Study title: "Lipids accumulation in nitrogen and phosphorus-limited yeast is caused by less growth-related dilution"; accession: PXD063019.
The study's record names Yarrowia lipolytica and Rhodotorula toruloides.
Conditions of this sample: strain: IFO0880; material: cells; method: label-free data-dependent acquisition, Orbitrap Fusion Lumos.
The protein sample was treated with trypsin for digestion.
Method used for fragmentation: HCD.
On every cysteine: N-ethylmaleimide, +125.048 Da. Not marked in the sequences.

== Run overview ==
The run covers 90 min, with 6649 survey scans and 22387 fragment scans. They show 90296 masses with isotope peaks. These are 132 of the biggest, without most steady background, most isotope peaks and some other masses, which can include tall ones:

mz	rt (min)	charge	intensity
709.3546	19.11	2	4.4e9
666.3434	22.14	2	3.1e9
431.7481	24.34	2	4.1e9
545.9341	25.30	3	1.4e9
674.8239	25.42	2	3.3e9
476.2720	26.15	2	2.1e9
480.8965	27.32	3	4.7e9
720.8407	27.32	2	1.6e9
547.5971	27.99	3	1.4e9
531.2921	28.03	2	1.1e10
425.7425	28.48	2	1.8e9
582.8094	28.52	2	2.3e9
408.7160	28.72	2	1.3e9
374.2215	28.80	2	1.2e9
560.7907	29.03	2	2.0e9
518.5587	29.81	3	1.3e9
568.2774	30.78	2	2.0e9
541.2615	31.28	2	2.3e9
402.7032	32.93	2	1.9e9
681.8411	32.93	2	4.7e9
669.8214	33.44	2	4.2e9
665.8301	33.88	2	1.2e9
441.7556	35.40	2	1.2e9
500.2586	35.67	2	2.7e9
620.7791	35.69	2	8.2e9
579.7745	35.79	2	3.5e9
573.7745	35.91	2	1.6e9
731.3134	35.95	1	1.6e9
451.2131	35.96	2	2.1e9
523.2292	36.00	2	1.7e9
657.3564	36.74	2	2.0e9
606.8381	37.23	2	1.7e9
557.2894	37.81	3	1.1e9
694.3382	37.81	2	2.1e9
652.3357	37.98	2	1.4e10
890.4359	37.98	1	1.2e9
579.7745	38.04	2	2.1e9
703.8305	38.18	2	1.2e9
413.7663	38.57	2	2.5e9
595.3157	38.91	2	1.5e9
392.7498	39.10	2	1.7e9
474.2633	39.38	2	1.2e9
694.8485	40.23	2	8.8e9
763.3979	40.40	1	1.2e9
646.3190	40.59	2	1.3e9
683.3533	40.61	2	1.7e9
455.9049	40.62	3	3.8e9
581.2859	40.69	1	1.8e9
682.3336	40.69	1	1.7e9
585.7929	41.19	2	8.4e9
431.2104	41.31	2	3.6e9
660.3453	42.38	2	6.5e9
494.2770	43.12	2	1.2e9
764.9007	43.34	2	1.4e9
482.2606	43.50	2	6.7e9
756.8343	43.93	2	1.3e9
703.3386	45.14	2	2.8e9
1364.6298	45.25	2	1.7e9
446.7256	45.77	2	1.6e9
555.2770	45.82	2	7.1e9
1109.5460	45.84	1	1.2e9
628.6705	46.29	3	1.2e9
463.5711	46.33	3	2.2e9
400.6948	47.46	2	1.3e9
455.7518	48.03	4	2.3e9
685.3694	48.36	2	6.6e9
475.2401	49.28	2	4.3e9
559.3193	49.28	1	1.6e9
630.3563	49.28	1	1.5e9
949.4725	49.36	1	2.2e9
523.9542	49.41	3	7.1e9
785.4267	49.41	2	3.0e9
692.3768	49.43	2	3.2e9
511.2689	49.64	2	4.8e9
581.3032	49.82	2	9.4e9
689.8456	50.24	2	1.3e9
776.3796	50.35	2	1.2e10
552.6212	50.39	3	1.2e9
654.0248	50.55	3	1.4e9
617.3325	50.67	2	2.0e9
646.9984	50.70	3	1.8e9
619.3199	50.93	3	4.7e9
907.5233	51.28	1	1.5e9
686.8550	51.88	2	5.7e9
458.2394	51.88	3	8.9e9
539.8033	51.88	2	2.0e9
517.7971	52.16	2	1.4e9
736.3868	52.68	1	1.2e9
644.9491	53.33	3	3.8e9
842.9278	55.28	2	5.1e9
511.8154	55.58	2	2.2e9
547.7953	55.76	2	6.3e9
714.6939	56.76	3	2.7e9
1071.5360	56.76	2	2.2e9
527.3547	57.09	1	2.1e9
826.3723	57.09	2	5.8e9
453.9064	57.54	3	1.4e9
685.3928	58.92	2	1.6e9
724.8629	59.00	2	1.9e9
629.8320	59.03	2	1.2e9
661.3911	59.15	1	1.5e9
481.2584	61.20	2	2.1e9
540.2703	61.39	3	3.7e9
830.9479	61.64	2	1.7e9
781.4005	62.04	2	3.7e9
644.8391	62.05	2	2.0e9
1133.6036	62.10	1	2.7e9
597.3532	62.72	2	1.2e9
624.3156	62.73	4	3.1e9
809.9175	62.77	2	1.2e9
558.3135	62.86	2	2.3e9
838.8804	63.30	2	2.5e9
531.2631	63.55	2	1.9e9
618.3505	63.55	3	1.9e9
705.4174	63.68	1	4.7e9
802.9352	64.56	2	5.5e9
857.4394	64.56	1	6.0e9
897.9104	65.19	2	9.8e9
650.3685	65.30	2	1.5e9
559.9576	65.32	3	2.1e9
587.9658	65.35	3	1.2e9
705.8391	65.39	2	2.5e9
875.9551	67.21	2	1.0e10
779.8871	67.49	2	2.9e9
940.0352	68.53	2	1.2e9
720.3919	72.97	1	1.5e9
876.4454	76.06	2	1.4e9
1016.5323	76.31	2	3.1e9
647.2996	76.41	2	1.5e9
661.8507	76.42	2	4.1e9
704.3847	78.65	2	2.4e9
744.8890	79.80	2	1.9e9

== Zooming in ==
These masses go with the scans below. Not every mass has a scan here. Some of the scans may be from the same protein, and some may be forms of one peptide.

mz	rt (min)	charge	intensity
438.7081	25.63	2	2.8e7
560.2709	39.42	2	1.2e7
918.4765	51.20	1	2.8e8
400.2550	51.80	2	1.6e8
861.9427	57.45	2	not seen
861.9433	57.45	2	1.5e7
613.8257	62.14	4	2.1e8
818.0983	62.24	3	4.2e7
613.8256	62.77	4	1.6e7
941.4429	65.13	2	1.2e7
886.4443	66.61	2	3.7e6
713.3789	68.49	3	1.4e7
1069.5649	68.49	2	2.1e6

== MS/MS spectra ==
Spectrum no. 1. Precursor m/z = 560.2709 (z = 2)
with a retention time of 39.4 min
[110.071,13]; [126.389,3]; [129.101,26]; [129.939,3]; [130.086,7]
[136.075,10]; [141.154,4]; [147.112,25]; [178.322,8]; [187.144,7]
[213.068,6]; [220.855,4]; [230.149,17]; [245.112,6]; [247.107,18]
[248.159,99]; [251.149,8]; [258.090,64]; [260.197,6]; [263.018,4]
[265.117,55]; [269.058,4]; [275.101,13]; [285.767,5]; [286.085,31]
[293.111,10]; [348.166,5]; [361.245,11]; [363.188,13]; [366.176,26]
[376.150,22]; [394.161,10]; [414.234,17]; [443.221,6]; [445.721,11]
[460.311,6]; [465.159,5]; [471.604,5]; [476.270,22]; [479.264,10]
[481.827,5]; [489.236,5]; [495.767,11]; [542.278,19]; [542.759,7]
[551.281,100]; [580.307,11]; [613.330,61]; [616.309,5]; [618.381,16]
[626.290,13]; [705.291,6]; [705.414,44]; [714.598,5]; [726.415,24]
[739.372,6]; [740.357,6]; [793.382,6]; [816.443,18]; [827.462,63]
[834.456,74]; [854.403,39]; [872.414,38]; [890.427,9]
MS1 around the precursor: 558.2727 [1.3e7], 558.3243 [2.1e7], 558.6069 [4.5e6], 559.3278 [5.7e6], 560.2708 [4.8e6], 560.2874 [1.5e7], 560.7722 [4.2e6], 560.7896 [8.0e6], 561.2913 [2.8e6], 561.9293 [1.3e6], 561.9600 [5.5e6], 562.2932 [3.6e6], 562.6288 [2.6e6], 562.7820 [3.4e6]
Candidates:
- GCESSAVTLK (prob. 0.99)
Source protein: Aconitate hydratase (Rt10032_c11g4609, A0A511KJN2)
Fragment ions:
m/z 147.112: y1
m/z 260.197: y2
m/z 361.245: y3
m/z 460.311: y4
m/z 618.381: y6
m/z 705.414: y7
m/z 834.456: y8
m/z 286.085: b2
m/z 129.101: y1-H2O
m/z 130.086: y1-NH3
m/z 816.443: y8-H2O
m/z 258.090: a2

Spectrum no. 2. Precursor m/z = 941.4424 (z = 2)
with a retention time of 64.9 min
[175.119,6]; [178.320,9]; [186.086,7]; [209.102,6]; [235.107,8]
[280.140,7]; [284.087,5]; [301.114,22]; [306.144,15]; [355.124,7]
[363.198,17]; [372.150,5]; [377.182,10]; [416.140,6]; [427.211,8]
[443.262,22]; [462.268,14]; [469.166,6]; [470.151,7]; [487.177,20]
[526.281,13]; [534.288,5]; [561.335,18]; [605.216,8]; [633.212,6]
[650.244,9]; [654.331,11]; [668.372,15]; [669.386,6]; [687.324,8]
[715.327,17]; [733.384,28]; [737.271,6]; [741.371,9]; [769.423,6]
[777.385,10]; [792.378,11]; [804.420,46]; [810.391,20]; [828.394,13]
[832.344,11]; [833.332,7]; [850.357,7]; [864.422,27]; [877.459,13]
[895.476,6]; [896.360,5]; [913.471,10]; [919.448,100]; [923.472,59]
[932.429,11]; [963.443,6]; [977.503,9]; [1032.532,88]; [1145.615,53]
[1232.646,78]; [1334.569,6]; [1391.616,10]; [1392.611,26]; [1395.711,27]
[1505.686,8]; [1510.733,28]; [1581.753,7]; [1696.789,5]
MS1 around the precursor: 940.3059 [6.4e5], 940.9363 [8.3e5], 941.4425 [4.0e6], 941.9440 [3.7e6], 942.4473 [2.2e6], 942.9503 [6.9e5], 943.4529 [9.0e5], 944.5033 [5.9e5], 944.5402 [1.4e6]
Candidates:
- ANDADYSLIDAGDVVSTR (prob. 0.99)
Source protein: a variant or close relative of Aconitate hydratase (Rt10032_c11g4609, A0A511KJN2)
Fragment ions:
m/z 175.119: y1
m/z 363.198: y3
m/z 462.268: y4
m/z 561.335: y5
m/z 733.384: y7
m/z 804.420: y8
m/z 919.448: y9
m/z 1032.532: y10
m/z 1145.615: y11
m/z 1232.646: y12
m/z 1395.711: y13
m/z 1510.733: y14
m/z 1696.789: y16
m/z 186.086: b2
m/z 301.114: b3
m/z 372.150: b4
m/z 487.177: b5
m/z 650.244: b6
m/z 737.271: b7
m/z 850.357: b8
m/z 963.443: b9
m/z 284.087: b3-NH3
m/z 355.124: b4-NH3
m/z 469.166: b5-H2O
m/z 470.151: b5-NH3
m/z 633.212: b6-NH3
m/z 832.344: b8-H2O
m/z 833.332: b8-NH3
m/z 416.140: internal NDAD

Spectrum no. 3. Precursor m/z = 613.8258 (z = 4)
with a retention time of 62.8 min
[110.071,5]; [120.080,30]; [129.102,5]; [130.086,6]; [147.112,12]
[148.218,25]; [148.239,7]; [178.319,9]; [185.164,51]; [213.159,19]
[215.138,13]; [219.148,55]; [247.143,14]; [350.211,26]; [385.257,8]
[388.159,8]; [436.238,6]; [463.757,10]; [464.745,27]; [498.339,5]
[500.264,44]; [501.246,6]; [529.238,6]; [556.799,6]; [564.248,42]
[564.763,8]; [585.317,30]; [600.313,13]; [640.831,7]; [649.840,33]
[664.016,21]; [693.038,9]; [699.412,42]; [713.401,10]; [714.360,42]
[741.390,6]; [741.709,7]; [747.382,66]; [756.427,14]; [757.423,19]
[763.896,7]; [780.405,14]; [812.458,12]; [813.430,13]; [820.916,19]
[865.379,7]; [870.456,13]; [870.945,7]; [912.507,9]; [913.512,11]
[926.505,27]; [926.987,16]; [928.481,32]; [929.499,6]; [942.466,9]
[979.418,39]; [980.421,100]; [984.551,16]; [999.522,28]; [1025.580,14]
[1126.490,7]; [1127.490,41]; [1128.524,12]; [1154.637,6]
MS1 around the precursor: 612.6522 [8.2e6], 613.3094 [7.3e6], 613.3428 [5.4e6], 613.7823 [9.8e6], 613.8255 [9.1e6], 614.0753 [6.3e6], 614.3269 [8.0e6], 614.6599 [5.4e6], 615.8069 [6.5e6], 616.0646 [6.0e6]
Candidates:
- IVYSHLVNVEEGLAGGDPIRGEK (prob. 0.99)
Source protein: Aconitate hydratase (Rt10032_c11g4609, A0A511KJN2)
Fragment ions:
m/z 147.112: y1
m/z 699.412: y6
m/z 350.211: y6++
m/z 436.238: y8++
m/z 928.481: y9
m/z 464.745: y9++
m/z 999.522: y10
m/z 500.264: y10++
m/z 556.799: y11++
m/z 585.317: y12++
m/z 649.840: y13++
m/z 714.360: y14++
m/z 763.896: y15++
m/z 820.916: y16++
m/z 870.456: y17++
m/z 926.987: y18++
m/z 664.016: y19+++
m/z 693.038: y20+++
m/z 747.382: y21+++
m/z 780.405: y22+++
m/z 213.159: b2
m/z 600.313: b5
m/z 713.401: b6
m/z 812.458: b7
m/z 926.505: b8
m/z 463.757: b8++
m/z 1025.580: b9
m/z 1154.637: b10
m/z 129.102: y1-H2O
m/z 130.086: y1-NH3
m/z 640.831: y13-H2O++
m/z 185.164: a2
m/z 388.159: internal YSH
m/z 501.246: internal YSHL
m/z 110.071: immonium H

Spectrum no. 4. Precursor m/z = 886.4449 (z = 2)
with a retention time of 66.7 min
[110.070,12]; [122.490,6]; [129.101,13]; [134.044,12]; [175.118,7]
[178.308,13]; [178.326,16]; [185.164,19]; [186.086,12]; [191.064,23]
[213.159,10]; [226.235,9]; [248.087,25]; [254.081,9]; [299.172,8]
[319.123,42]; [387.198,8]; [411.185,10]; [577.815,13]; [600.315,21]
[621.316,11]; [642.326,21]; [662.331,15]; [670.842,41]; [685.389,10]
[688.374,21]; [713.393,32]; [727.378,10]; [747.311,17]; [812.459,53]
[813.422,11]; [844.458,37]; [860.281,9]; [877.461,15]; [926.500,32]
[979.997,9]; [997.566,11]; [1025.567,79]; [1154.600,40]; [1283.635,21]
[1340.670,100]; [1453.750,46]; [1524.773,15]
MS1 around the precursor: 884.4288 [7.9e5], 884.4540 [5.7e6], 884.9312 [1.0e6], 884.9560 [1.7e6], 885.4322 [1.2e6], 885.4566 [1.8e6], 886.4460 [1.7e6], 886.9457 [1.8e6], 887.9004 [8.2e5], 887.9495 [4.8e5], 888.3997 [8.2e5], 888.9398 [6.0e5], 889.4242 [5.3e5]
Compared with scan 3, the neutral mass is about 680.40 Da lighter. Shared peaks include scan 3's b2, b5, b6, b7, b8 and b9. Shifted by that mass: scan 3's y9 to 248.087 (y3 here), y10 to 319.123 (y4 here).
Candidates:
- IVYSHLVNVEEGLAGGD (prob. 0.99)
Source protein: Aconitate hydratase (Rt10032_c11g4609, A0A511KJN2)
Fragment ions:
m/z 134.044: y1
m/z 191.064: y2
m/z 248.087: y3
m/z 319.123: y4
m/z 747.311: y8
m/z 213.159: b2
m/z 600.315: b5
m/z 713.393: b6
m/z 812.459: b7
m/z 926.500: b8
m/z 1025.567: b9
m/z 1154.600: b10
m/z 577.815: b10++
m/z 1283.635: b11
m/z 642.326: b11++
m/z 1340.670: b12
m/z 670.842: b12++
m/z 1453.750: b13
m/z 727.378: b13++
m/z 1524.773: b14
m/z 662.331: b12-NH3++
m/z 185.164: a2
m/z 186.086: internal AGG
m/z 299.172: internal GLAG
m/z 110.070: immonium H

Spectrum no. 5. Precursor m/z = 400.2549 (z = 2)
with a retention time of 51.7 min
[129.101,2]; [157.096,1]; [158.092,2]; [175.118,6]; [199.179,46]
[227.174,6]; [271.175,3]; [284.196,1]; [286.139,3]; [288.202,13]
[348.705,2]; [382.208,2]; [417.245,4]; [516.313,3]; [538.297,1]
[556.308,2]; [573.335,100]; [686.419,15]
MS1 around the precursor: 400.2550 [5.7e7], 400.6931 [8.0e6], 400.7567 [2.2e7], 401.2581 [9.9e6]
Candidates:
- LIGVELR (prob. 0.75)
- LIGVEIR (prob. 0.20)
I/L variants: identical fragment masses.
Source protein: a variant or close relative of Aconitate hydratase (Rt10032_c11g4609, A0A511KJN2)
Fragment ions under the best match:
m/z 175.118: y1
m/z 288.202: y2
m/z 417.245: y3
m/z 516.313: y4
m/z 573.335: y5
m/z 686.419: y6
m/z 227.174: b2
m/z 284.196: b3
m/z 158.092: y1-NH3
m/z 271.175: y2-NH3
m/z 556.308: y5-NH3
m/z 199.179: a2
m/z 129.101: internal GV-CO
m/z 157.096: internal GV
m/z 286.139: internal GVE

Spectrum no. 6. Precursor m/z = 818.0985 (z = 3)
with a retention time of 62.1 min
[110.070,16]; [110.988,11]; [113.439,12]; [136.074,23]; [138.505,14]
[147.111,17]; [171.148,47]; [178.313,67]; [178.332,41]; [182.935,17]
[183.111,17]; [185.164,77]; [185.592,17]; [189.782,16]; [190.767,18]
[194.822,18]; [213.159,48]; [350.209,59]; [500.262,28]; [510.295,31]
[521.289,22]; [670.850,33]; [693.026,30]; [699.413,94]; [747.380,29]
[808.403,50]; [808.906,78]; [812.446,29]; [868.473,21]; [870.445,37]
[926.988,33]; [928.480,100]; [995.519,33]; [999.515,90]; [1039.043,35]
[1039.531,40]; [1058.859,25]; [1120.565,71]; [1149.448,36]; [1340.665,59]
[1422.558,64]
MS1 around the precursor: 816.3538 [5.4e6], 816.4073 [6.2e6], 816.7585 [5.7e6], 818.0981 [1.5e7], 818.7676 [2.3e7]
The same neutral mass as scan 3, in a different charge state. The peaks in common include that scan's y6++, y9, y10, y10++, y17++, y18++, y20+++ and y21+++.
Candidates:
- IVYSHLVNVEEGLAGGDPIRGEK (prob. 0.90)
Source protein: Aconitate hydratase (Rt10032_c11g4609, A0A511KJN2)
Fragment ions:
m/z 147.111: y1
m/z 699.413: y6
m/z 350.209: y6++
m/z 928.480: y9
m/z 999.515: y10
m/z 500.262: y10++
m/z 870.445: y17++
m/z 926.988: y18++
m/z 995.519: y19++
m/z 1039.043: y20++
m/z 693.026: y20+++
m/z 1120.565: y21++
m/z 747.380: y21+++
m/z 213.159: b2
m/z 1340.665: b12
m/z 670.850: b12++
m/z 185.164: a2
m/z 110.070: immonium H
m/z 136.074: immonium Y

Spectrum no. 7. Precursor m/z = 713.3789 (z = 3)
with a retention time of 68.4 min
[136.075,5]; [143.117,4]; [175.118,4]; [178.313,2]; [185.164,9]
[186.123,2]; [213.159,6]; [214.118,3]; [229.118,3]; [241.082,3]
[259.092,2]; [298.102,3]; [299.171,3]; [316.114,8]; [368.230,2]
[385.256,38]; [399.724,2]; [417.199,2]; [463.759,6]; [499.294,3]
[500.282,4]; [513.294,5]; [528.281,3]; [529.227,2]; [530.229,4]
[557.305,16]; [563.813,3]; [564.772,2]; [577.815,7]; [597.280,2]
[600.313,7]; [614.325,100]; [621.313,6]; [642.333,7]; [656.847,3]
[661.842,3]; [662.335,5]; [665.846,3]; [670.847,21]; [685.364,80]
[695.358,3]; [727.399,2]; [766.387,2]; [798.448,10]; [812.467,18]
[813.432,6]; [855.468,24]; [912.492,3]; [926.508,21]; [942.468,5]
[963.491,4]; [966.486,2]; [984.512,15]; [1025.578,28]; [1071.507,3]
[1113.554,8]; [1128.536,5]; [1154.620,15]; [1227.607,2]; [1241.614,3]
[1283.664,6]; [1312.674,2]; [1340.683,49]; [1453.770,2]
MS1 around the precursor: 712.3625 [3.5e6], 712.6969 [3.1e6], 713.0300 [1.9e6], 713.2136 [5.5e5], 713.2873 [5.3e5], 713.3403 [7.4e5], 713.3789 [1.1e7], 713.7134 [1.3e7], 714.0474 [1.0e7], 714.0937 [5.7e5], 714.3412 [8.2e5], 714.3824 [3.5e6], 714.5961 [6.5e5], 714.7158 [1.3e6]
Relative to scan 6, the neutral mass is about 314.16 Da lighter. Recurring here: scan 6's b2, b12 and b12++. Shifted by that mass, divided by the ion's charge: that scan's y6 to 385.256 (y3 here), y9 to 614.325 (y6 here), y10 to 685.364 (y7 here), y21++ to 963.491 (y18++ here).
Candidates:
- IVYSHLVNVEEGLAGGDPIR (prob. 0.99)
Source protein: Aconitate hydratase (Rt10032_c11g4609, A0A511KJN2)
Fragment ions:
m/z 175.118: y1
m/z 385.256: y3
m/z 500.282: y4
m/z 557.305: y5
m/z 614.325: y6
m/z 685.364: y7
m/z 798.448: y8
m/z 399.724: y8++
m/z 855.468: y9
m/z 984.512: y10
m/z 1113.554: y11
m/z 963.491: y18++
m/z 213.159: b2
m/z 600.313: b5
m/z 812.467: b7
m/z 926.508: b8
m/z 463.759: b8++
m/z 1025.578: b9
m/z 513.294: b9++
m/z 1154.620: b10
m/z 577.815: b10++
m/z 1283.664: b11
m/z 642.333: b11++
m/z 1340.683: b12
m/z 670.847: b12++
m/z 1453.770: b13
m/z 368.230: y3-NH3
m/z 661.842: b12-H2O++
m/z 662.335: b12-NH3++
m/z 185.164: a2
m/z 186.123: internal VN-CO
m/z 214.118: internal VN
m/z 229.118: internal VE
m/z 241.082: internal EE-H2O
m/z 259.092: internal EE
m/z 298.102: internal EEG-H2O
m/z 299.171: internal GLAG
m/z 316.114: internal EEG
m/z 136.075: immonium Y

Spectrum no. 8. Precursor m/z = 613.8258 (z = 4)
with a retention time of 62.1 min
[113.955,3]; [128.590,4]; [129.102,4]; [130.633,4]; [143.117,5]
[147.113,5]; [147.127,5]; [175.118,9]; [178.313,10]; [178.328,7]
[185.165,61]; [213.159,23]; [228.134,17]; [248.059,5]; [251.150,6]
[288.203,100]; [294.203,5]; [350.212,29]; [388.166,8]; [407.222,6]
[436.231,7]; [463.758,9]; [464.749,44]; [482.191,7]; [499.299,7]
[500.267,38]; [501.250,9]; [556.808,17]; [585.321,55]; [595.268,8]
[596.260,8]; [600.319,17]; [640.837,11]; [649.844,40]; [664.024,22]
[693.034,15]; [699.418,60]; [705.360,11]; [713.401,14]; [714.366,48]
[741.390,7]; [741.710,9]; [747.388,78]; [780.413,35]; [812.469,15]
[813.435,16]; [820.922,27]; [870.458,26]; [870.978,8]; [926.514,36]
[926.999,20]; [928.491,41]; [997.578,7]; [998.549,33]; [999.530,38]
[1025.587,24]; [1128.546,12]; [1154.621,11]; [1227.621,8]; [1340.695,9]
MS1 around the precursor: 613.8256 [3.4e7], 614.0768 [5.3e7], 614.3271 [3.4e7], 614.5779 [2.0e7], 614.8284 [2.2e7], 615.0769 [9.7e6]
Same precursor as scan 3. Shared peaks include scan 3's y14++, y16++, y17++, y18++, y19+++, y20+++, y21+++ and y22+++.
Candidates:
- IVYSHLVNVEEGLAGGDPIRGEK (prob. 0.99)
Source protein: Aconitate hydratase (Rt10032_c11g4609, A0A511KJN2)
Fragment ions:
m/z 147.113: y1
m/z 699.418: y6
m/z 350.212: y6++
m/z 436.231: y8++
m/z 928.491: y9
m/z 464.749: y9++
m/z 999.530: y10
m/z 500.267: y10++
m/z 556.808: y11++
m/z 585.321: y12++
m/z 649.844: y13++
m/z 714.366: y14++
m/z 820.922: y16++
m/z 870.458: y17++
m/z 926.999: y18++
m/z 664.024: y19+++
m/z 693.034: y20+++
m/z 747.388: y21+++
m/z 780.413: y22+++
m/z 213.159: b2
m/z 600.319: b5
m/z 713.401: b6
m/z 812.469: b7
m/z 926.514: b8
m/z 463.758: b8++
m/z 1025.587: b9
m/z 1154.621: b10
m/z 1340.695: b12
m/z 129.102: y1-H2O
m/z 640.837: y13-H2O++
m/z 705.360: y14-H2O++
m/z 185.165: a2
m/z 251.150: internal HL
m/z 388.166: internal YSH
m/z 501.250: internal YSHL

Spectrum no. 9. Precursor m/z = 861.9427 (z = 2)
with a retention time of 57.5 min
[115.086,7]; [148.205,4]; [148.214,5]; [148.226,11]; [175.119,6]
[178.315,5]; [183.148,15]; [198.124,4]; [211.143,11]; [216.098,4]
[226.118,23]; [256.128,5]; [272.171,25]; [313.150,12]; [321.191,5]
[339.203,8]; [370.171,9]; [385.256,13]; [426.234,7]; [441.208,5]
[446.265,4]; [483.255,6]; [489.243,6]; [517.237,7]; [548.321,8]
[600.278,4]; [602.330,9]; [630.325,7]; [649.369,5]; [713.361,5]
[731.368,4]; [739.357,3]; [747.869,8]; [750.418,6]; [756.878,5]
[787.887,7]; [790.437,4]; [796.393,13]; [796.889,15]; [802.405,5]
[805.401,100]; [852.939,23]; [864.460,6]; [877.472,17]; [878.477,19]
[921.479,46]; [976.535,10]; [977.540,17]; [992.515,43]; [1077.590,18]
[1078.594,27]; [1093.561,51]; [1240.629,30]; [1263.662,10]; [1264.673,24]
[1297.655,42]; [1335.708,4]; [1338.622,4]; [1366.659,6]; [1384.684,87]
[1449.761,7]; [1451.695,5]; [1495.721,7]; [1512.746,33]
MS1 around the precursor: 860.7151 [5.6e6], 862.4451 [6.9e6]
Candidates:
- LPQSGFTAGNTTYLPR (prob. 0.99)
Source protein: Aconitate hydratase (Rt10032_c11g4609, A0A511KJN2)
Fragment ions:
m/z 175.119: y1
m/z 272.171: y2
m/z 385.256: y3
m/z 548.321: y4
m/z 649.369: y5
m/z 750.418: y6
m/z 864.460: y7
m/z 921.479: y8
m/z 992.515: y9
m/z 1093.561: y10
m/z 1240.629: y11
m/z 1297.655: y12
m/z 1384.684: y13
m/z 1512.746: y14
m/z 756.878: y14++
m/z 805.401: y15++
m/z 211.143: b2
m/z 339.203: b3
m/z 426.234: b4
m/z 483.255: b5
m/z 630.325: b6
m/z 731.368: b7
m/z 802.405: b8
m/z 1338.622: b13
m/z 1366.659: y13-H2O
m/z 1495.721: y14-NH3
m/z 747.869: y14-H2O++
m/z 796.393: y15-H2O++
m/z 796.889: y15-NH3++
m/z 321.191: b3-H2O
m/z 713.361: b7-H2O
m/z 183.148: a2
m/z 602.330: a6
m/z 852.939: prec-H2O++
m/z 198.124: internal PQ-CO
m/z 216.098: internal QS
m/z 226.118: internal PQ
m/z 313.150: internal PQS
m/z 370.171: internal PQSG
m/z 517.237: internal PQSGF

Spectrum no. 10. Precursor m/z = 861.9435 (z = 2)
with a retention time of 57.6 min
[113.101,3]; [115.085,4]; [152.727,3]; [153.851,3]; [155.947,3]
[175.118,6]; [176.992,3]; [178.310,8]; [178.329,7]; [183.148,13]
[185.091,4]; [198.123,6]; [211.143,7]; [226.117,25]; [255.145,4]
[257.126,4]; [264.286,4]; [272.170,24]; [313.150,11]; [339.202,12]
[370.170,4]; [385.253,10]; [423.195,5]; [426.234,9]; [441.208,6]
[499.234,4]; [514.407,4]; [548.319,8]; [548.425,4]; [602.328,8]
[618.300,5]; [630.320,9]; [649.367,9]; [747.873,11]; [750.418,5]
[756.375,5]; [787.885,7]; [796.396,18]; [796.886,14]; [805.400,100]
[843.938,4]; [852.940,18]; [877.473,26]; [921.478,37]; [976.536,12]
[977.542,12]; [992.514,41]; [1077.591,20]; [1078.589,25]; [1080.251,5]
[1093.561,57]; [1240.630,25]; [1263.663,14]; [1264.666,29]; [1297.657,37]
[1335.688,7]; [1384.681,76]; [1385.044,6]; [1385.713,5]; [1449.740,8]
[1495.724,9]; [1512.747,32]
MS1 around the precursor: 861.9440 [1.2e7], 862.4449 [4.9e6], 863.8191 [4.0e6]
The same precursor as scan 9 and at about the same time. Recurring here: that scan's y8, y9, y10, y11, y12, y13, y14 and y15++.
Candidates:
- LPQSGFTAGNTTYLPR (prob. 0.99)
Source protein: Aconitate hydratase (Rt10032_c11g4609, A0A511KJN2)
Fragment ions:
m/z 175.118: y1
m/z 272.170: y2
m/z 385.253: y3
m/z 548.319: y4
m/z 649.367: y5
m/z 750.418: y6
m/z 921.478: y8
m/z 992.514: y9
m/z 1093.561: y10
m/z 1240.630: y11
m/z 1297.657: y12
m/z 1384.681: y13
m/z 1512.747: y14
m/z 805.400: y15++
m/z 211.143: b2
m/z 339.202: b3
m/z 426.234: b4
m/z 630.320: b6
m/z 255.145: y2-NH3
m/z 1495.724: y14-NH3
m/z 747.873: y14-H2O++
m/z 796.396: y15-H2O++
m/z 796.886: y15-NH3++
m/z 183.148: a2
m/z 602.328: a6
m/z 852.940: prec-H2O++
m/z 198.123: internal PQ-CO
m/z 226.117: internal PQ
m/z 313.150: internal PQS
m/z 370.170: internal PQSG

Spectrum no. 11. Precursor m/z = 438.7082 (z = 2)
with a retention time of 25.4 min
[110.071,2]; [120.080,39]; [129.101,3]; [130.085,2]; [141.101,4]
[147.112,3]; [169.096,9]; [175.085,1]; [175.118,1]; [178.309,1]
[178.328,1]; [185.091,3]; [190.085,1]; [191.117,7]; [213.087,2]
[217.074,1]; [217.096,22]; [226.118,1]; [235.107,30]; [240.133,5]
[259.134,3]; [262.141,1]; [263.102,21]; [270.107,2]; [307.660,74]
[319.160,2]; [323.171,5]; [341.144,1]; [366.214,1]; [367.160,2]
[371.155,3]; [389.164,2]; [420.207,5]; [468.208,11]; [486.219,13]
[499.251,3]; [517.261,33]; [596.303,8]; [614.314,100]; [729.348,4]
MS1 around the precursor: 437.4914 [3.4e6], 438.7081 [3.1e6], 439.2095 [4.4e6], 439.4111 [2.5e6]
Candidates:
- FDPPTGDK (prob. 0.99)
Source protein: Aconitate hydratase (Rt10032_c11g4609, A0A511KJN2)
Fragment ions:
m/z 147.112: y1
m/z 262.141: y2
m/z 319.160: y3
m/z 420.207: y4
m/z 517.261: y5
m/z 259.134: y5++
m/z 614.314: y6
m/z 307.660: y6++
m/z 729.348: y7
m/z 263.102: b2
m/z 129.101: y1-H2O
m/z 130.085: y1-NH3
m/z 499.251: y5-H2O
m/z 596.303: y6-H2O
m/z 235.107: a2
m/z 185.091: internal DP-CO
m/z 213.087: internal DP
m/z 371.155: internal PTGD
m/z 468.208: internal PPTGD
m/z 120.080: immonium F

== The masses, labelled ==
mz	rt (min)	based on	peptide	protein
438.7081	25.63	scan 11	FDPPTGDK	Aconitate hydratase (A0A511KJN2)
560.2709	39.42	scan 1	GCESSAVTLK	Aconitate hydratase (A0A511KJN2)
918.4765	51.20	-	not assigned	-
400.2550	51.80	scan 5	LIGVELR (I or L uncertain)	a variant or close relative of Aconitate hydratase (A0A511KJN2)
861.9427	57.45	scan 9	LPQSGFTAGNTTYLPR	Aconitate hydratase (A0A511KJN2)
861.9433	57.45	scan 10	LPQSGFTAGNTTYLPR	Aconitate hydratase (A0A511KJN2)
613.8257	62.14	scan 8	IVYSHLVNVEEGLAGGDPIRGEK	Aconitate hydratase (A0A511KJN2)
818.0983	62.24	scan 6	IVYSHLVNVEEGLAGGDPIRGEK	Aconitate hydratase (A0A511KJN2)
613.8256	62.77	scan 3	IVYSHLVNVEEGLAGGDPIRGEK	Aconitate hydratase (A0A511KJN2)
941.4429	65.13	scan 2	ANDADYSLIDAGDVVSTR	a variant or close relative of Aconitate hydratase (A0A511KJN2)
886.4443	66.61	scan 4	IVYSHLVNVEEGLAGGD	Aconitate hydratase (A0A511KJN2)
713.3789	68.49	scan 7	IVYSHLVNVEEGLAGGDPIR	Aconitate hydratase (A0A511KJN2)
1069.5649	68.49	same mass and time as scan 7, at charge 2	IVYSHLVNVEEGLAGGDPIR	Aconitate hydratase (A0A511KJN2)

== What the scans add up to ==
- Scans 1, 2, 3, 4, 5, 6, 7, 8, 9, 10 and 11: 8 peptides of Aconitate hydratase (Rt10032_c11g4609, A0A511KJN2) or of its close relatives.